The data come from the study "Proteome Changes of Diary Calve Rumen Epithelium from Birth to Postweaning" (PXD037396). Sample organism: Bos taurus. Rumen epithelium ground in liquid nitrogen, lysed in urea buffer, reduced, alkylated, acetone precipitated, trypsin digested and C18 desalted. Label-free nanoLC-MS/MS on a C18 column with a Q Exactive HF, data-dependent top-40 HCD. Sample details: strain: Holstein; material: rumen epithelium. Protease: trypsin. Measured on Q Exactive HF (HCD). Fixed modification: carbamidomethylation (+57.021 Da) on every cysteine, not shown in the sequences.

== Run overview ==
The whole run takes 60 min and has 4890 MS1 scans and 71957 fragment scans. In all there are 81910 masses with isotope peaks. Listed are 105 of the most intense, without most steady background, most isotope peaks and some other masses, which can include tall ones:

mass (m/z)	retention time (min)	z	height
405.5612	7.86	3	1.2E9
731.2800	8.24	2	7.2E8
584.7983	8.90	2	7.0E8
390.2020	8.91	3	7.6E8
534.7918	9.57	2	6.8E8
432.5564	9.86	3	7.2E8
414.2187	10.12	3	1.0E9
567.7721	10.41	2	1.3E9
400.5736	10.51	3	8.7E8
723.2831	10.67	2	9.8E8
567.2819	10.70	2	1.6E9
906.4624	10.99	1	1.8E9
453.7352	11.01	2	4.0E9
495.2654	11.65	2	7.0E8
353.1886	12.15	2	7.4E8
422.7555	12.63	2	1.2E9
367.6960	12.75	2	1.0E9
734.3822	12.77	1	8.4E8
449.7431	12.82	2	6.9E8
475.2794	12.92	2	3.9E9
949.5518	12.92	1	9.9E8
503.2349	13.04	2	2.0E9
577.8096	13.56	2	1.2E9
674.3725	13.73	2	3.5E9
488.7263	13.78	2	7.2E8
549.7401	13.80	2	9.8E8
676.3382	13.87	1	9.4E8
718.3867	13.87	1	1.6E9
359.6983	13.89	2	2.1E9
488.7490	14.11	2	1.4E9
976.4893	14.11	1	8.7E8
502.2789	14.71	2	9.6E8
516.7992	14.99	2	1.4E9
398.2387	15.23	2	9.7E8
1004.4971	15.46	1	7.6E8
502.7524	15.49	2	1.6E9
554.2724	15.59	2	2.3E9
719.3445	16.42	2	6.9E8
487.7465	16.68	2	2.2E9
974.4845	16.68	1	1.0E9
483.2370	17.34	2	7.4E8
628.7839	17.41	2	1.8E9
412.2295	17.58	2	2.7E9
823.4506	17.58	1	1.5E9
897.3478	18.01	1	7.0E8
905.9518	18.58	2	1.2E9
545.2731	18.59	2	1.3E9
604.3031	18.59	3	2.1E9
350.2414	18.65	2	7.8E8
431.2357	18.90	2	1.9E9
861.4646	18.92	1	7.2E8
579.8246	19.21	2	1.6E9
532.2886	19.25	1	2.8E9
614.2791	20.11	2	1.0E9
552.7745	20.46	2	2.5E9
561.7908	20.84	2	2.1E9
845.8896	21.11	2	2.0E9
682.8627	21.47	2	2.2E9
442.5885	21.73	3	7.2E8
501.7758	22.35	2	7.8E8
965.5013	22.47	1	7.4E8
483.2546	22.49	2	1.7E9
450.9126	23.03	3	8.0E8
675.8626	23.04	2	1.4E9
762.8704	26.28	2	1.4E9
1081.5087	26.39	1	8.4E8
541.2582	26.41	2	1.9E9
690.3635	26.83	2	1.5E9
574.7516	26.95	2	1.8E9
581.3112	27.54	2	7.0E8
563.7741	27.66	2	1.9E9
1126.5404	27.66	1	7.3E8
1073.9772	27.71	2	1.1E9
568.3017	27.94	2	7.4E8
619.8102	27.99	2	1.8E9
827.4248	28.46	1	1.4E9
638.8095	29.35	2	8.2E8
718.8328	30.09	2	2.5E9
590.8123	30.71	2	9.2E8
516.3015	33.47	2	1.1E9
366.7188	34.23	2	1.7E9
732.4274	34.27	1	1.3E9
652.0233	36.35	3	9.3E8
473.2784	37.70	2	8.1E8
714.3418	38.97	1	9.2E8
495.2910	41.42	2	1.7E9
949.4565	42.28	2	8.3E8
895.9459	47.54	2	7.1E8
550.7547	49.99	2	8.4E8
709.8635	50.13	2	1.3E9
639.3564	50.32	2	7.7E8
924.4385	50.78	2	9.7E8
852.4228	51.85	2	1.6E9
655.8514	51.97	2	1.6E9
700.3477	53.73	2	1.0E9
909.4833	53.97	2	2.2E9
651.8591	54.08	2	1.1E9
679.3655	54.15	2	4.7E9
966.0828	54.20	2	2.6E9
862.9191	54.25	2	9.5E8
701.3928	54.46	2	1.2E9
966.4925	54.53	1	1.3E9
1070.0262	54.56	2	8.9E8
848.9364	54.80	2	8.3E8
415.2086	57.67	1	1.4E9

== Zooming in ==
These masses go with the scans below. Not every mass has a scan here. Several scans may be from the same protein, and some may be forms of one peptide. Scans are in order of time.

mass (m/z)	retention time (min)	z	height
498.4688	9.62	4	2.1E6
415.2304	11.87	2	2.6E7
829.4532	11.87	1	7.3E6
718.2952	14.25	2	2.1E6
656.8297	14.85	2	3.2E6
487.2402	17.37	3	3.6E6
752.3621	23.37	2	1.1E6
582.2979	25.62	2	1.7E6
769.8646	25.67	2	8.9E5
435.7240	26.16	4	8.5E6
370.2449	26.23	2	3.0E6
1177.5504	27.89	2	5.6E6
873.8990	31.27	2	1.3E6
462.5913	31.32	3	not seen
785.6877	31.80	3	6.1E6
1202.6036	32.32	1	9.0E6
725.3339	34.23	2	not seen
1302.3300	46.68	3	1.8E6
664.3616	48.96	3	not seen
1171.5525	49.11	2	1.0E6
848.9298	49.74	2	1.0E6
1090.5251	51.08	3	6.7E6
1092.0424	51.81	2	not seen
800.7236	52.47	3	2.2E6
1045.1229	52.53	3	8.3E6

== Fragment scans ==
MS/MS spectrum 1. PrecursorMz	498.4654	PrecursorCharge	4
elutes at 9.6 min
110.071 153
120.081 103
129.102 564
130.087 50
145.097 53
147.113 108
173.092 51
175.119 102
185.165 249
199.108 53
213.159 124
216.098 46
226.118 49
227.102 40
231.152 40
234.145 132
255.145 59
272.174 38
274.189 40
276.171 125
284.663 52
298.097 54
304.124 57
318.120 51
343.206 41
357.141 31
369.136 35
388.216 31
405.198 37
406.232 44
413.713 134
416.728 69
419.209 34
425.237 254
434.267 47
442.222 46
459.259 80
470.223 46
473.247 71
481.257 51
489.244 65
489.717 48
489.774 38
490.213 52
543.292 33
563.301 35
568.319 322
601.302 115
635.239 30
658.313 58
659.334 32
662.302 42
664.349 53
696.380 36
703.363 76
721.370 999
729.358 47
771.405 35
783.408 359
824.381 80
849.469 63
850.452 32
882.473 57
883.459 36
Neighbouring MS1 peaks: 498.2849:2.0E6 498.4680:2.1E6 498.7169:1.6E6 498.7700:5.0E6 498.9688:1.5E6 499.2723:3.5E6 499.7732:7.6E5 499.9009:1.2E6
Annotated peaks: {"immonium H": 110.071, "y1-18": 129.102, "y1-17": 130.087, "y1": 147.113, "b2": 298.097, "b5^2+": 318.120, "b3": 369.136, "y4-18": 388.216, "y4": 406.232, "y5": 543.292, "b5": 635.239, "y6": 658.313, "y7": 771.405}
Suggested sequence: CHAEHTPEEEIDHTGTK
Probability correct: 0.90
From: Heat shock 70 kDa protein 4L (HSPA4L, A0A3Q1M7L5)

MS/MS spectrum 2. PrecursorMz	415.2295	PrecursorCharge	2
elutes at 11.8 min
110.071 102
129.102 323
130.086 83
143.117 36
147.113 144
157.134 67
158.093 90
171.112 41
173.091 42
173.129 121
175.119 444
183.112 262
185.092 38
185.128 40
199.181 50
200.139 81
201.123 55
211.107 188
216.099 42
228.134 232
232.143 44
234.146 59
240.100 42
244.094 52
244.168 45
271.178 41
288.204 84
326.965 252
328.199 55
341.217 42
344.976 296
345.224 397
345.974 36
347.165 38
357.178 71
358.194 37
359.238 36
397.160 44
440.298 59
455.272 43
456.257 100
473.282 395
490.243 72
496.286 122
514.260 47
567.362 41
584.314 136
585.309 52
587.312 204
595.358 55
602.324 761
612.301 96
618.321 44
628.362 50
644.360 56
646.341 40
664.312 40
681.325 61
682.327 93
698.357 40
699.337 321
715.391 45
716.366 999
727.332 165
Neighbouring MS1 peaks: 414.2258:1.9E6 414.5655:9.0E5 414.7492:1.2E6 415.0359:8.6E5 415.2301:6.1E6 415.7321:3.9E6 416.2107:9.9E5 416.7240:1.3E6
Annotated peaks: {"GL-28 internal": 143.117, "y1-17": 158.093, "GL internal": 171.112, "y1": 175.119, "a2": 200.139, "b2-17": 211.107, "NE-28 internal": 216.099, "b2": 228.134, "NE internal": 244.094, "y2-17": 271.178, "y2": 288.204, "y3-17": 328.199, "y3": 345.224, "b3": 357.178, "y4-18": 455.272, "y4-17": 456.257, "y4": 473.282, "y5-18": 584.314, "y5": 602.324, "y6-18": 698.357, "y6-17": 699.337, "y6": 716.366}
Suggested sequence: LNEQGLR
Probability correct: 0.99
From: Collagen alpha-2(VI) chain (COL6A2, A0AAA9TXG2)

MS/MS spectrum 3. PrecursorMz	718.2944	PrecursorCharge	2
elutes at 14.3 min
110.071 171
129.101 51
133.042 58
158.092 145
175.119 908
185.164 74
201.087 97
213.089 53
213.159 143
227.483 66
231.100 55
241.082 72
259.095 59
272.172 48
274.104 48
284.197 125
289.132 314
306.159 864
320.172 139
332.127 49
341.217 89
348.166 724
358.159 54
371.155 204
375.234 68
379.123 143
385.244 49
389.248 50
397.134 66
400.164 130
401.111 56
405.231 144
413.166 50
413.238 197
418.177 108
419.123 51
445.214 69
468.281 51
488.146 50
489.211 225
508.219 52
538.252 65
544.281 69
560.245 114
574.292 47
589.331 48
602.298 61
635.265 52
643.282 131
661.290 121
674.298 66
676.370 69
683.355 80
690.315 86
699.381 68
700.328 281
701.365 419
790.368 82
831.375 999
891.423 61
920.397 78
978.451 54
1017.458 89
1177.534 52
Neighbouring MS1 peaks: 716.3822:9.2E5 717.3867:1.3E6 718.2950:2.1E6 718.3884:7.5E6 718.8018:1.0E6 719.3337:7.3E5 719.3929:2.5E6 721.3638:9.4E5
Annotated peaks: {"immonium C(cam)": 133.042, "y1-17": 158.092, "y1": 175.119, "a2": 231.100, "b2-18": 241.082, "b2": 259.095, "b3-18": 401.111, "b3": 419.123, "b4-18": 488.146, "y5": 635.265, "y7": 831.375}
Suggested sequence: EECSVPVCGQDR
Probability correct: 0.90
From: Prothrombin (F2, P00735)

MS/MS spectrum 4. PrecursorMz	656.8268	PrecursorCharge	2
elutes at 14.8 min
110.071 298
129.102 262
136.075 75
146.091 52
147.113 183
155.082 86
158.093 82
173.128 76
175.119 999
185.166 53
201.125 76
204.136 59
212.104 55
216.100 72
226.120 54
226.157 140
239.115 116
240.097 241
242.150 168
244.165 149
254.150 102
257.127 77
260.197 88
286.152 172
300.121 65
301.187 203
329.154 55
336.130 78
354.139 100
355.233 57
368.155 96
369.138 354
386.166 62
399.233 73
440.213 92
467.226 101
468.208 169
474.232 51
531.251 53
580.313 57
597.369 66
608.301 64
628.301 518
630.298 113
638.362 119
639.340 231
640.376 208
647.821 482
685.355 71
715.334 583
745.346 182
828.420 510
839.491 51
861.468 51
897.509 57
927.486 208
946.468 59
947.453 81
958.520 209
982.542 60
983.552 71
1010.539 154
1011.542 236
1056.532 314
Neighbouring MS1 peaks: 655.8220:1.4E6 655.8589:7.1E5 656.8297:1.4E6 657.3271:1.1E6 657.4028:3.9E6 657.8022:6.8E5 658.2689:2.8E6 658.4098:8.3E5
Annotated peaks: {"PG internal": 155.082, "y1-17": 158.093, "IS-28 internal": 173.128, "y1": 175.119, "IS internal": 201.125, "b2-18": 239.115, "b2-17": 240.097, "b2": 257.127, "PSD internal": 300.121, "b3-18": 368.155, "b3-17": 369.138, "b3": 386.166, "b4-18": 467.226, "b4-17": 468.208, "y4": 474.232, "y5": 531.251, "b5-18": 580.313, "y6": 628.301, "parent-18^2+": 647.821, "b6": 685.355, "y7": 715.334, "y8": 828.420, "y9": 927.486, "y10": 1056.532}
Suggested sequence: QQEVISPGPSDR
Probability correct: 0.99
From: Collagen alpha-2(VI) chain (COL6A2, A0AAA9TXG2)

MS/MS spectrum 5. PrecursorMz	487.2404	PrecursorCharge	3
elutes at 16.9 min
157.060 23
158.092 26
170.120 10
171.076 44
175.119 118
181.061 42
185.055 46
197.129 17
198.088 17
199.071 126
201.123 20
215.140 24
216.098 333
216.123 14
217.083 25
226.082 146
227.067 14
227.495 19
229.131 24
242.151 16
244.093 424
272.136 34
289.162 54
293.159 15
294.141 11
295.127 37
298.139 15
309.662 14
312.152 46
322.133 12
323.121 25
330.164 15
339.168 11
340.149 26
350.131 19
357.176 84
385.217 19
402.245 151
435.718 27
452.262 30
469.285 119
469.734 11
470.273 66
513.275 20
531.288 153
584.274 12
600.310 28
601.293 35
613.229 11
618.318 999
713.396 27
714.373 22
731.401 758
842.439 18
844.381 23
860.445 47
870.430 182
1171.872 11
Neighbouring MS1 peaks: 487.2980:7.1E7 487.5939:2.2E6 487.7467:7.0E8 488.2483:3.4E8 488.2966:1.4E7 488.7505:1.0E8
Annotated peaks: none
Suggested sequence: unidentified
Some peaks fit a peptide that may have been co-isolated: NEISELNR, 2+, precursor 487.75. Ions: y1 175.119, b2 244.093, y2 289.162, b3 357.176, y3 402.245, y4 531.288, y5 618.318, y6 731.401, y7 860.445

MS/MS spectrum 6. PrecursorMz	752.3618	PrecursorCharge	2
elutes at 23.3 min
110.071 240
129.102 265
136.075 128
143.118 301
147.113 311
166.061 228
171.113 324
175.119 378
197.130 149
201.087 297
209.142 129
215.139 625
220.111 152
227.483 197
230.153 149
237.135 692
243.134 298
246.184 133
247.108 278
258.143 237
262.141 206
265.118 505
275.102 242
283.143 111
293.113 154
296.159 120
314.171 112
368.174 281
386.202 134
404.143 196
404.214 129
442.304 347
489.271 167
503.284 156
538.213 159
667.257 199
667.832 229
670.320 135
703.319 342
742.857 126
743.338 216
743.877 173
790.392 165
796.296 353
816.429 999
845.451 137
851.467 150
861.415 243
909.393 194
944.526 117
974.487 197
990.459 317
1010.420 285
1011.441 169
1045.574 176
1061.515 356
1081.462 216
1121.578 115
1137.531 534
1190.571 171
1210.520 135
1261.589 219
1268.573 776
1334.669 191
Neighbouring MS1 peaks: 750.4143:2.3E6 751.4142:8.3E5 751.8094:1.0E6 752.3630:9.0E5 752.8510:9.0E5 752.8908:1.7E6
Annotated peaks: {"y1-18": 129.102, "y1": 147.113, "a2": 215.139, "b2": 243.134, "y2-18": 258.143, "b3-18": 296.159, "b3": 314.171, "y3-18": 386.202, "y3": 404.214, "y4": 503.284, "y7": 845.451, "y8": 974.487, "y9": 1061.515, "y10": 1190.571, "y11": 1261.589}
Suggested sequence: ELAESENDLVQEK
Probability correct: 0.99
From: TRIM (TRIM5, Q27U16)

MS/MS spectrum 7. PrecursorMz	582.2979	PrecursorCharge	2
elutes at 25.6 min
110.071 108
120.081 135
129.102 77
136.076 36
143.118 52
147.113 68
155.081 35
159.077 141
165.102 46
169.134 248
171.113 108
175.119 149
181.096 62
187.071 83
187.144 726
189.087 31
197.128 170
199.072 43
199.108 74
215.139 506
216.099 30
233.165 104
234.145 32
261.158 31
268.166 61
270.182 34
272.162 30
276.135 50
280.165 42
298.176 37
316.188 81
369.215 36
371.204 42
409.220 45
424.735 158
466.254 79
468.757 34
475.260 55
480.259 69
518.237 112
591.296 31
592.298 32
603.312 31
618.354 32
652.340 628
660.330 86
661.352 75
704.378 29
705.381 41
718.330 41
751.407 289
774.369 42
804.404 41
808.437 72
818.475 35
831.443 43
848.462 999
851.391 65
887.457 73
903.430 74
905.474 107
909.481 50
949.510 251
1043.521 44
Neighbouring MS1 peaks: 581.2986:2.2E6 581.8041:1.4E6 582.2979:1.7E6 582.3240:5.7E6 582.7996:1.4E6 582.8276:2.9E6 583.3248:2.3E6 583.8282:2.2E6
Annotated peaks: {"immonium F": 120.081, "y1-18": 129.102, "y1": 147.113, "a2": 233.165, "b2": 261.158, "y4": 518.237, "b8": 903.430}
Suggested sequence: FISANLPCNK
Probability correct: 0.65
From: Receptor-type tyrosine-protein phosphatase F (PTPRF, A7MBJ4), if the peptide is right

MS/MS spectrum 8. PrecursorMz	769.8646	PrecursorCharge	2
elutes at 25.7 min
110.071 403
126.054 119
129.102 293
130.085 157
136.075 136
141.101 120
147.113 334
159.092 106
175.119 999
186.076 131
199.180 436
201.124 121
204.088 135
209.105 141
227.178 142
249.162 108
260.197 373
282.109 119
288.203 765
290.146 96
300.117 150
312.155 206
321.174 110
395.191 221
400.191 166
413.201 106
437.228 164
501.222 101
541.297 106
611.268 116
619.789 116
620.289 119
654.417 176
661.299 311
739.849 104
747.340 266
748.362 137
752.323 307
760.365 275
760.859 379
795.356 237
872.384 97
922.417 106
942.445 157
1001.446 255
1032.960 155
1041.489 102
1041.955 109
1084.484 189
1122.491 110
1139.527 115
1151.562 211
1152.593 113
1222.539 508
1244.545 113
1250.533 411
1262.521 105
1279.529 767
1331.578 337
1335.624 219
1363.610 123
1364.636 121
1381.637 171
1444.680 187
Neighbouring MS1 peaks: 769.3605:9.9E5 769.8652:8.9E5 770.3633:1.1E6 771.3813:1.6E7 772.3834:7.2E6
Annotated peaks: {"y1-18": 129.102, "y1-17": 130.085, "immonium Y": 136.075, "y1": 147.113, "y2": 260.197, "b3": 400.191, "b8^2+": 501.222, "b5": 661.299, "parent-18^2+": 760.859, "b7": 872.384, "b8": 1001.446, "y9-17": 1122.491, "y9": 1139.527, "b10-17": 1262.521, "b10": 1279.529}
Suggested sequence: RQDFNPNEYDLK
Probability correct: 0.99
From: Tether containing UBX domain for GLUT4 (ASPSCR1, A5PK76)

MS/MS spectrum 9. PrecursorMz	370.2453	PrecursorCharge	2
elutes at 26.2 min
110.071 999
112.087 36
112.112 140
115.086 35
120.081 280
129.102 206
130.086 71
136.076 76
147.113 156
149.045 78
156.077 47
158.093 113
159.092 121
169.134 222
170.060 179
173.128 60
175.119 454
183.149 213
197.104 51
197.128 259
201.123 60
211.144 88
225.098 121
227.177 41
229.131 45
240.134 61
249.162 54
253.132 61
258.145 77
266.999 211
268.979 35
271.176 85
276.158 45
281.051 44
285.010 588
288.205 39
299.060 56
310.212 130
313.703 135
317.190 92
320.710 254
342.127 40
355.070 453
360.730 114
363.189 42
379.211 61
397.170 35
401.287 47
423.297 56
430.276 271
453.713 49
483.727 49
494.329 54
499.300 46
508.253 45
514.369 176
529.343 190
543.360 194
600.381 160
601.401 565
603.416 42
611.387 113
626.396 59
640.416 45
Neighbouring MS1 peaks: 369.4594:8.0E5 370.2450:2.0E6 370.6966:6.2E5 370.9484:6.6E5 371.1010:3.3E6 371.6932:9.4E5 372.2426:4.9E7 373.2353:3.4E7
Annotated peaks: {"immonium R-17": 112.087, "y1-17": 158.093, "y1": 175.119, "a2": 183.149, "b2": 211.144, "y2-17": 229.131, "y6^2+": 313.703, "b5": 494.329, "y5": 529.343, "y6": 626.396}
Suggested sequence: LPLGIAR
Probability correct: 0.30
Not ruled out: LPGIIAR (prob. 0.10); LPGILAR (prob. 0.10); LPGLLAR (prob. 0.10)

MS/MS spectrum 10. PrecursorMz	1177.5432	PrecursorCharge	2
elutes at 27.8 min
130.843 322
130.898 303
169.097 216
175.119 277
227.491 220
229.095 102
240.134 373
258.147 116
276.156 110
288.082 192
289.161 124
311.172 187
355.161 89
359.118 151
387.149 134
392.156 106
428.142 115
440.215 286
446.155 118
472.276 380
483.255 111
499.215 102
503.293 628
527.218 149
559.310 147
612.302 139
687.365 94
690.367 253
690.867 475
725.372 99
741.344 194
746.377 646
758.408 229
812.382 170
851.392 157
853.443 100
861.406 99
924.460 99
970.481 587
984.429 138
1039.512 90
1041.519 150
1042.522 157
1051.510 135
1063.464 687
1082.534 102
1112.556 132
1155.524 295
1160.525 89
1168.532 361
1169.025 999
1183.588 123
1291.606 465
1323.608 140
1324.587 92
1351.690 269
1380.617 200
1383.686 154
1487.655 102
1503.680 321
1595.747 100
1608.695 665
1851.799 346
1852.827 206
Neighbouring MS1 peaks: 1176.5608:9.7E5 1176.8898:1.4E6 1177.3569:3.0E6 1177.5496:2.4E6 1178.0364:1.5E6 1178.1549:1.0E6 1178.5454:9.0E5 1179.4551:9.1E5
Annotated peaks: {"y1": 175.119, "b2": 229.095, "y2": 289.161, "DQD internal": 359.118, "b3": 392.156, "y4": 503.293, "y6": 746.377, "b7": 851.392, "y7": 861.406, "b9": 1063.464, "parent-18^2+": 1168.532, "parent-17^2+": 1169.025, "y11": 1291.606, "y13": 1503.680, "b14": 1608.695, "b16": 1851.799}
Suggested sequence: NNYATMRPDSTEIDQDTINR
Probability correct: 0.90
From: Collagen alpha-2(VI) chain (COL6A2, A0AAA9TXG2)

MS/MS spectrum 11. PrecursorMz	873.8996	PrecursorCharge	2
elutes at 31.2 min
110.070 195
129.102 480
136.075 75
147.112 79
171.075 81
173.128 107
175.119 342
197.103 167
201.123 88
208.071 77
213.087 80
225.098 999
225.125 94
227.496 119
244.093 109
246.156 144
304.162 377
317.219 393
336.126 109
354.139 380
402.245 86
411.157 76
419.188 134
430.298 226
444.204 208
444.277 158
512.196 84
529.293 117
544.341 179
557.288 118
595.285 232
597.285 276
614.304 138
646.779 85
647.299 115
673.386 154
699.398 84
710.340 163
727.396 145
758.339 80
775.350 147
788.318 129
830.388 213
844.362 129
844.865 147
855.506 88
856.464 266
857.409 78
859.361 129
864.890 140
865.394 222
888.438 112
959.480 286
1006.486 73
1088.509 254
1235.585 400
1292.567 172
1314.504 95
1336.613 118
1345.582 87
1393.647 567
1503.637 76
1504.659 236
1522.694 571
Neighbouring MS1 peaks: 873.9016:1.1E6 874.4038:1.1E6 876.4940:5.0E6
Annotated peaks: {"immonium H": 110.070, "y1": 175.119, "a2": 197.103, "b2": 225.098, "y2": 304.162, "b3-18": 336.126, "b3": 354.139, "b4": 411.157, "y3": 419.188, "y5": 647.299, "y6-17": 758.339, "y6": 775.350, "b7": 788.318, "y14^2+": 830.388, "b8": 859.361, "parent-18^2+": 864.890, "parent-17^2+": 865.394, "y7": 888.438, "y8": 959.480, "y9": 1088.509, "y10": 1235.585, "y11": 1336.613, "y12": 1393.647, "y13": 1522.694}
Suggested sequence: SHEGTFEAIQLDDER
Probability correct: 0.99
From: Collagen alpha-2(VI) chain (COL6A2, A0AAA9TXG2)

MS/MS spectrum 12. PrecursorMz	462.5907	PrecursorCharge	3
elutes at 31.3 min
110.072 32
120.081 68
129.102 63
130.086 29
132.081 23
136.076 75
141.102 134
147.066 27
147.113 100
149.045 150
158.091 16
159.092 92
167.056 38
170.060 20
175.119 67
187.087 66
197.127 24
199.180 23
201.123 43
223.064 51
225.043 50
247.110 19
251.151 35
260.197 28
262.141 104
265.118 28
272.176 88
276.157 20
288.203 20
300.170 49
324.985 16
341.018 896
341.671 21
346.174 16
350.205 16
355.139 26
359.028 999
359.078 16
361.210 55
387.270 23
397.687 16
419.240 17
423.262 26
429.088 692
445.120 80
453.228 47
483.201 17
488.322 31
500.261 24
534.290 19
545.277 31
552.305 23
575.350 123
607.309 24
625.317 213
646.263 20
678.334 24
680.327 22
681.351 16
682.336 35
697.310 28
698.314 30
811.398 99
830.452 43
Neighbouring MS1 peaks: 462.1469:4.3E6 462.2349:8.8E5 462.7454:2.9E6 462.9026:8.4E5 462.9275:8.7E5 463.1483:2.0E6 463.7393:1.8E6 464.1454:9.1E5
Annotated peaks: {"immonium H": 110.072, "y1-17": 158.091, "y1": 175.119, "b2": 251.151, "y2": 288.203, "y3": 387.270, "b4-18": 419.240, "y4": 488.322, "y5": 575.350}
Suggested sequence: LHSVCTLSTVLR
Probability correct: 0.90
From: a variant or close relative of Uridine 5'-monophosphate synthase (UMPS, P31754)

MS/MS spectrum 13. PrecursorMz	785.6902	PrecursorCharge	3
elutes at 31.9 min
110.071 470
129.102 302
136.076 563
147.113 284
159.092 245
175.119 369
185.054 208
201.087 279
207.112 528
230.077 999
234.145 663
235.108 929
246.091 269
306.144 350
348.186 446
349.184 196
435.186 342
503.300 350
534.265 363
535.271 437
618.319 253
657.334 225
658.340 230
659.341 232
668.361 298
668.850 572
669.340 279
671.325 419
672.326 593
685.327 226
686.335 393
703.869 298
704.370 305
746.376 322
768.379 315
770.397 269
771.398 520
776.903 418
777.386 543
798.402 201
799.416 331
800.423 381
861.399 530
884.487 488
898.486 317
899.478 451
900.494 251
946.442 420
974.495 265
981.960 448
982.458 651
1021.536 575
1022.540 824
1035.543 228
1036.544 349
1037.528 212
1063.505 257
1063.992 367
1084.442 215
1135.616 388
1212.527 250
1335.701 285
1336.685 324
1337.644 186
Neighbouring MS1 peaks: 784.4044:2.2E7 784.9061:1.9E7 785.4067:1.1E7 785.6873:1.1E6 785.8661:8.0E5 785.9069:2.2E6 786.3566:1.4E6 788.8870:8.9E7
Against scan 10, this peptide measures about 0.98 Da heavier. Shared peaks include scan 10's y1, y4, y6 and y7. Shifted by that mass: scan 10's b2 to 230.077.
Annotated peaks: {"immonium Y": 136.076, "y1": 175.119, "b2": 230.077, "y4": 503.300, "y5": 618.319, "y6": 746.376, "y7": 861.399, "y16^2+": 946.442, "y8": 974.495, "y17^2+": 981.960, "y17^2+ iso1": 982.458, "y18^2+": 1063.505}
Suggested sequence: N[Deamidated]NYATMRPDSTEIDQDTINR
Probability correct: 0.50
Not ruled out: NN[Deamidated]YATMRPDSTEIDQDTINR (prob. 0.40)
From: Collagen alpha-2(VI) chain (COL6A2, A0AAA9TXG2)

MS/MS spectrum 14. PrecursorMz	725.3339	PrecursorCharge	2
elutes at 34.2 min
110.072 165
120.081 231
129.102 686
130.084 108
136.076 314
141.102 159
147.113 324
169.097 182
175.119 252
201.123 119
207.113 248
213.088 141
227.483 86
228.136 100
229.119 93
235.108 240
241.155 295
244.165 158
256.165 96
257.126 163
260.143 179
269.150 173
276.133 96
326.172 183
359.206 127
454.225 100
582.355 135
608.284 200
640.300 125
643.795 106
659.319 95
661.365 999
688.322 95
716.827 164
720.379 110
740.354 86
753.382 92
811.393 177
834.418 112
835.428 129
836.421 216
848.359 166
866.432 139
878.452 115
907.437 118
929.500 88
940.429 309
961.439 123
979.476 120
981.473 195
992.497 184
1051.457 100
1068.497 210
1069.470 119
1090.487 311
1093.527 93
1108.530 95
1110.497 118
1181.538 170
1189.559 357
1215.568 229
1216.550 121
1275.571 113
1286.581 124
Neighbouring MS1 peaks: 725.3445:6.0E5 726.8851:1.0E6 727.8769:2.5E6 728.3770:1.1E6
Annotated peaks: {"immonium F": 120.081, "y1-18": 129.102, "y1-17": 130.084, "immonium Y": 136.076, "y1": 147.113, "a2": 207.113, "b2": 235.108, "y11^2+": 608.284, "y12^2+": 643.795, "parent-17^2+": 716.827, "y7": 740.354, "y8": 811.393, "y9": 940.429, "y10-17": 1051.457, "y10": 1068.497, "y11": 1215.568, "y12": 1286.581}
Suggested sequence: YAFQEALNSAGEK and a sodium ion in place of a proton (+21.982 Da), position not fixed by the fragments
Probability correct: 0.90
From: Thioredoxin (TXN, O97680)

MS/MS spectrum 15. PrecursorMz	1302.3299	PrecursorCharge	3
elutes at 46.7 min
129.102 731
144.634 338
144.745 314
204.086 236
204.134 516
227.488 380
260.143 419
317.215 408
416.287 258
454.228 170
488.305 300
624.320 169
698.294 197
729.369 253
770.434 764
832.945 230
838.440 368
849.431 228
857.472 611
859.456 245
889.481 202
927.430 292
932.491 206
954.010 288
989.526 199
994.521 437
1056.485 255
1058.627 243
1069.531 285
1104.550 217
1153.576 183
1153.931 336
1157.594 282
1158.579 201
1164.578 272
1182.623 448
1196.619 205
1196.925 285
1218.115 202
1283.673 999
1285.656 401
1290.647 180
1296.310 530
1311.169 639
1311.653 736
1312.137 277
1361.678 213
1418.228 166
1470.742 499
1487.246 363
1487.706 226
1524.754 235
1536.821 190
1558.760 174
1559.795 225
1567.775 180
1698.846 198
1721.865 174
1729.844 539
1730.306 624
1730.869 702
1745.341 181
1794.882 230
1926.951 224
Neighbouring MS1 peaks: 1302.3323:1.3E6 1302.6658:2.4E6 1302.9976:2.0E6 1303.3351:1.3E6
Annotated peaks: {"y1-18": 129.102, "y2": 204.134, "MK internal": 260.143, "y3": 317.215, "y4": 416.287, "PQEV internal": 454.228, "y7": 770.434, "b15^2+": 832.945, "y15^2+": 849.431, "y8": 857.472, "b16^2+": 889.481, "b8": 932.491, "b17^2+": 954.010, "b18^2+": 989.526, "y9": 994.521, "b9": 1069.531, "y10": 1157.594, "b10": 1182.623, "b11": 1283.673, "y11": 1285.656, "parent-17^3+": 1296.310, "y25^2+": 1311.169, "y26^2+": 1361.678, "y27^2+": 1418.228, "y13": 1470.742, "b14": 1536.821, "b29-18^2+": 1558.760, "b29^2+": 1567.775, "y32^2+": 1729.844, "y16-18": 1794.882, "y18": 1926.951}
Suggested sequence: VSMKPEFLHLTPGVQLEAGGDNLGQQYHSPQEVIGK with an M+1 precursor
Probability correct: 0.95
From: Uridine 5'-monophosphate synthase (UMPS, P31754)

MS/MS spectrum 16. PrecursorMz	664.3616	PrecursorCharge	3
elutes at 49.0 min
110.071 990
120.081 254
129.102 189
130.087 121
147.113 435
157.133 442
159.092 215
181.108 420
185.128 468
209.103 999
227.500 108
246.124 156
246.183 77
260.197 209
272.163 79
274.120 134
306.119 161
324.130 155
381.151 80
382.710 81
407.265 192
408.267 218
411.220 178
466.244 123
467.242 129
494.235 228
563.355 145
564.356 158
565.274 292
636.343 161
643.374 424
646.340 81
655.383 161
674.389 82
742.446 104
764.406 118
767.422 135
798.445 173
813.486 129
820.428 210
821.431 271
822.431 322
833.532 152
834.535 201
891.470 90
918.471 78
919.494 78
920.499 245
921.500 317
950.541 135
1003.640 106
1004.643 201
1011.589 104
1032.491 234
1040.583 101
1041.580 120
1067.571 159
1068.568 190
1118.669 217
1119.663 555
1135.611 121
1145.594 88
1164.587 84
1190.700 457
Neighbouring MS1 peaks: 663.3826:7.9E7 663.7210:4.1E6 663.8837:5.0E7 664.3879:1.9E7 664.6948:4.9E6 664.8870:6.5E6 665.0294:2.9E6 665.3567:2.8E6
Annotated peaks: {"immonium H": 110.071, "y1-18": 129.102, "y1-17": 130.087, "y1": 147.113, "a2": 157.133, "immonium W": 159.092, "b2": 185.128, "y2": 246.183, "b3": 272.163, "y7": 643.374, "y14^2+": 674.389, "y8": 742.446, "y16^2+": 767.422, "y9": 813.486, "y10": 950.541, "y12": 1135.611}
Suggested sequence: IASWADLVNAHAVPGSGVVK
Probability correct: 0.99
From: Uridine 5'-monophosphate synthase (UMPS, P31754)
Probable second peptide in the scan: HADGIAVVGVFLK, 2+, precursor 663.38. Ions: b2 209.103, y2 260.197, b3 324.130, b4 381.151, y3 407.265, b5 494.235, y5 563.355, b6 565.274, b9 820.428, b10 919.494

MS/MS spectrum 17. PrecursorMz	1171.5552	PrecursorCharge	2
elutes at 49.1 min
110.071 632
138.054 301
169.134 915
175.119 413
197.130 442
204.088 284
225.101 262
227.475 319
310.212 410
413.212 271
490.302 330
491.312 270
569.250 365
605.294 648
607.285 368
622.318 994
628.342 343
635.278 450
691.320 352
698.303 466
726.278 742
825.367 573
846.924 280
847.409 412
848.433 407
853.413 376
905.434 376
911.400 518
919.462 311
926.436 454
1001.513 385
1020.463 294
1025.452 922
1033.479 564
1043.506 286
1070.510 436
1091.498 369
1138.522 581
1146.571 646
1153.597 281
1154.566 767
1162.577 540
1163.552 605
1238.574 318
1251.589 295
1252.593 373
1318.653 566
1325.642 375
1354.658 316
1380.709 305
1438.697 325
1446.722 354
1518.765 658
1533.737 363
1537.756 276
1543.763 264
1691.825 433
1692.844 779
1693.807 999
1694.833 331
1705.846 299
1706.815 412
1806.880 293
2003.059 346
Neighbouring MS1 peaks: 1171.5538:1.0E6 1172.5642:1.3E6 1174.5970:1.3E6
Annotated peaks: {"immonium H": 110.071, "y3": 413.212, "y5": 691.320, "y9": 1033.479, "y19-18^2+": 1070.510, "y10": 1146.571, "parent-18^2+": 1162.577, "y12": 1318.653, "y14": 1518.765}
Suggested sequence: ALCNHEVTVTAIGIGDMFHEK
Probability correct: 0.90
From: Collagen alpha-2(VI) chain (COL6A2, A0AAA9TXG2)

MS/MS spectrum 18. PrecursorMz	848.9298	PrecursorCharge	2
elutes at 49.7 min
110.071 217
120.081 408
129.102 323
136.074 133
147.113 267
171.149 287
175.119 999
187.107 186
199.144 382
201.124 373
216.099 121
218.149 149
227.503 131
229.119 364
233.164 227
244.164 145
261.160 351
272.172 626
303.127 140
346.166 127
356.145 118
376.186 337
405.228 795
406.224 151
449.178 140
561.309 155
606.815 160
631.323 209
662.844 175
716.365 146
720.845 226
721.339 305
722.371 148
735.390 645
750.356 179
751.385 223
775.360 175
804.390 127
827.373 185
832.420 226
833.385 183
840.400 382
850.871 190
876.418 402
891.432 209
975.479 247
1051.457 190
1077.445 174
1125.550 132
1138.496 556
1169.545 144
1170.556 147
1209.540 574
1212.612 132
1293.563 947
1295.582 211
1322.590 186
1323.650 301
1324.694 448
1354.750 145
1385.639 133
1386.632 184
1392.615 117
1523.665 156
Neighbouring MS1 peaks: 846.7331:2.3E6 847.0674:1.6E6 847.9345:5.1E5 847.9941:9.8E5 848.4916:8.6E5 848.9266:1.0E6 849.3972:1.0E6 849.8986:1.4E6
Annotated peaks: {"immonium H": 110.071, "y1-18": 129.102, "y1": 147.113, "a2": 171.149, "b2": 199.144, "y6": 631.323, "b7": 722.371, "y9": 876.418, "y10": 975.479, "b13": 1323.650, "y14": 1385.639, "y14 iso1": 1386.632}
Suggested sequence: VVITDGHVTGSPCGGIK
Probability correct: 0.80
From: Collagen alpha-2(VI) chain (COL6A2, A0AAA9TXG2), if the peptide is right

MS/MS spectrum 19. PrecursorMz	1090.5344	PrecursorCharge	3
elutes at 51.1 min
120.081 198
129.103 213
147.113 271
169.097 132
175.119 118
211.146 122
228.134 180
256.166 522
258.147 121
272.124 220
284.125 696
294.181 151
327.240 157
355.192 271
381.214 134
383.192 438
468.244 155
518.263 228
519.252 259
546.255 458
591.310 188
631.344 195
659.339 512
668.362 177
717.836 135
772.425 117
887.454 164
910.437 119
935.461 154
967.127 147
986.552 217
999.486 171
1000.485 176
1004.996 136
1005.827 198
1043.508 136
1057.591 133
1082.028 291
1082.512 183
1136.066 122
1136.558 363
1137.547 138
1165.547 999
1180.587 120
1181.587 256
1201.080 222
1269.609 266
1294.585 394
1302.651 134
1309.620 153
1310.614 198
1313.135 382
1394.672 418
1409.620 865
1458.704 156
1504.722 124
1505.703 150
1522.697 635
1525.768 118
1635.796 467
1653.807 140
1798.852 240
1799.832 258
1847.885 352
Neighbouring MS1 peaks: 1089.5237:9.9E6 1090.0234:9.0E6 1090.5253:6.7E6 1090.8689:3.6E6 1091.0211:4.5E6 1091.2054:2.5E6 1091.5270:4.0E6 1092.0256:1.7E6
Annotated peaks: {"immonium F": 120.081, "a2": 129.103, "y1": 147.113, "b3": 256.166, "y2": 294.181, "y3": 381.214, "y7-18^2+": 383.192, "y4": 468.244, "y10^2+": 591.310, "y6": 668.362, "b9": 999.486, "b9 iso1": 1000.485, "y20^2+": 1136.066, "b14": 1504.722, "y14-17": 1635.796}
Suggested sequence: VGVVQYSHEGTFEAIQLDDERIDSLSSFK
Probability correct: 0.90
From: Collagen alpha-2(VI) chain (COL6A2, A0AAA9TXG2)

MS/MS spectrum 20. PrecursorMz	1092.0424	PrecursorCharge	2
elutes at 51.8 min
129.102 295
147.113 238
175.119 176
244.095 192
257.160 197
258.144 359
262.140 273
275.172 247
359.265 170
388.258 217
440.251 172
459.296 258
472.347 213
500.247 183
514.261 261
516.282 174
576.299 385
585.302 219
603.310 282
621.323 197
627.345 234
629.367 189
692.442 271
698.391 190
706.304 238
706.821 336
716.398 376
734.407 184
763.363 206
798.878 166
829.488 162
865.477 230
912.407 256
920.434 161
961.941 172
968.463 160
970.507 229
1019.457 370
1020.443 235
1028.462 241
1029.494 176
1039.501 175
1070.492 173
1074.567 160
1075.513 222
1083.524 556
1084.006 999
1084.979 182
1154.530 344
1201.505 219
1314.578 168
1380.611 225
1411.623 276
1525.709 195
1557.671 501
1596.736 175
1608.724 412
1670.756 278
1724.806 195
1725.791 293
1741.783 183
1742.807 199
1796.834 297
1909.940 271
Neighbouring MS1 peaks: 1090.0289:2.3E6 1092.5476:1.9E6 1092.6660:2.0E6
Annotated peaks: {"y1-18": 129.102, "y1": 147.113, "y2-18": 257.160, "y2-17": 258.144, "y2": 275.172, "y3": 388.258, "y4": 459.296, "b4": 500.247, "b8": 968.463, "b9": 1039.501, "parent-17^2+": 1083.524, "b10": 1154.530, "b12": 1411.623, "b15": 1724.806}
Suggested sequence: DEVRPEEIADQELAEALQK
Probability correct: 0.99
From: DNA damage inducible 1 homolog 2 (DDI2, G3MYQ6)

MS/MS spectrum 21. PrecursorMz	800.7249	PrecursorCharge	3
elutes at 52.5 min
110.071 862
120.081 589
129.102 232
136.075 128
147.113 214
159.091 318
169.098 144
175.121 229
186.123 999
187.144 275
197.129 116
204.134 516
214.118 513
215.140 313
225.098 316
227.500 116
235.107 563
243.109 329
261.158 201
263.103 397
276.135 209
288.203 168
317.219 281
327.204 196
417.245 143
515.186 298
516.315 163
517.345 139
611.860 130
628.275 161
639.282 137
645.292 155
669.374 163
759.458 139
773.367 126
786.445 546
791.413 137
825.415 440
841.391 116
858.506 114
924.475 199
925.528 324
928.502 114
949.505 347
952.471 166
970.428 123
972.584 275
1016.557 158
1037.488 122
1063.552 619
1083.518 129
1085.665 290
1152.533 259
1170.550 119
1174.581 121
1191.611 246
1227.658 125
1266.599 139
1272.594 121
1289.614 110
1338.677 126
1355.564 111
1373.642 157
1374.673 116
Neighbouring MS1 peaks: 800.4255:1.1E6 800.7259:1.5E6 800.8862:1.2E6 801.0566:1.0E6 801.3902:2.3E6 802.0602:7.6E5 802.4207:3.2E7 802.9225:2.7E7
Annotated peaks: {"immonium H": 110.071, "immonium F": 120.081, "y1-18": 129.102, "immonium Y": 136.075, "y1": 147.113, "a2": 186.123, "b2": 214.118, "y2": 261.158, "b3": 327.204, "y5": 639.282, "y15-17^2+": 841.391, "y8": 924.475, "y18^2+": 1037.488, "y12": 1373.642}
Suggested sequence: NVIFIDMGHSAYQVSVCAFNK
Probability correct: 0.90
From: Heat shock 70 kDa protein 4L (HSPA4L, A0A3Q1M7L5)
Probable second peptide in the scan: DFFQNYGNVVELR, 2+, precursor 800.89. Ions: y1 175.121, b2 263.103, y2 288.203, y3 417.245, y4 516.315, y7 786.445, y9 1063.552, y10 1191.611, y11 1338.677

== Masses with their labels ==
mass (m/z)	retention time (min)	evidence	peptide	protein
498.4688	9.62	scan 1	CHAEHTPEEEIDHTGTK	HSPA4L
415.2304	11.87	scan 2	LNEQGLR	COL6A2
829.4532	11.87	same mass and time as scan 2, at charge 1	LNEQGLR	COL6A2
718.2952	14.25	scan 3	EECSVPVCGQDR	F2
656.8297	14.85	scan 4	QQEVISPGPSDR	COL6A2
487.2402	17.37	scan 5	unassigned	-
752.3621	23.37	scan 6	ELAESENDLVQEK	TRIM5
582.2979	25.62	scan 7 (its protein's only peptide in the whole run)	FISANLPCNK (uncertain)	PTPRF, if the peptide is right (rests on one peptide)
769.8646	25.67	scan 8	RQDFNPNEYDLK	ASPSCR1
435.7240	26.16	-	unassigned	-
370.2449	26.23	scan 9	LPLGIAR (only a guess)	-
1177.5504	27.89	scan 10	NNYATMRPDSTEIDQDTINR	COL6A2
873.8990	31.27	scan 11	SHEGTFEAIQLDDER	COL6A2
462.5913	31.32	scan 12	LHSVCTLSTVLR	a variant or close relative of UMPS
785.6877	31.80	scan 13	N[Deamidated]NYATMRPDSTEIDQDTINR (site uncertain)	COL6A2
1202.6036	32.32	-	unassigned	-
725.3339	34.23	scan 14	YAFQEALNSAGEK and a sodium ion in place of a proton (+21.982 Da), position not fixed by the fragments	TXN
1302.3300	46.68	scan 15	VSMKPEFLHLTPGVQLEAGGDNLGQQYHSPQEVIGK with an M+1 precursor	UMPS
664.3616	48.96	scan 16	IASWADLVNAHAVPGSGVVK	UMPS
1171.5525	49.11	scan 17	ALCNHEVTVTAIGIGDMFHEK	COL6A2
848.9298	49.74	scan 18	VVITDGHVTGSPCGGIK (uncertain)	COL6A2, if the peptide is right
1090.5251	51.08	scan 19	VGVVQYSHEGTFEAIQLDDERIDSLSSFK	COL6A2
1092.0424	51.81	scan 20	DEVRPEEIADQELAEALQK	DDI2
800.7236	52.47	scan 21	NVIFIDMGHSAYQVSVCAFNK	HSPA4L
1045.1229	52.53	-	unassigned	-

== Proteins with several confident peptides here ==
- Scans 1 and 21: 2 peptides of Heat shock 70 kDa protein 4L (HSPA4L, A0A3Q1M7L5). These scans cover residues 380-400 and 724-740 of its 1023 residues.
- Scans 2, 4, 10, 11, 13, 17 and 19: 6 peptides of Collagen alpha-2(VI) chain (COL6A2, A0AAA9TXG2). These scans cover residues 31-42, 204-210, 222-241, 668-696 and 754-774 of its 1027 residues. Scan 18 may belong here too.
- Scans 12, 15 and 16: 3 peptides of Uridine 5'-monophosphate synthase (UMPS, P31754) or of its close relatives.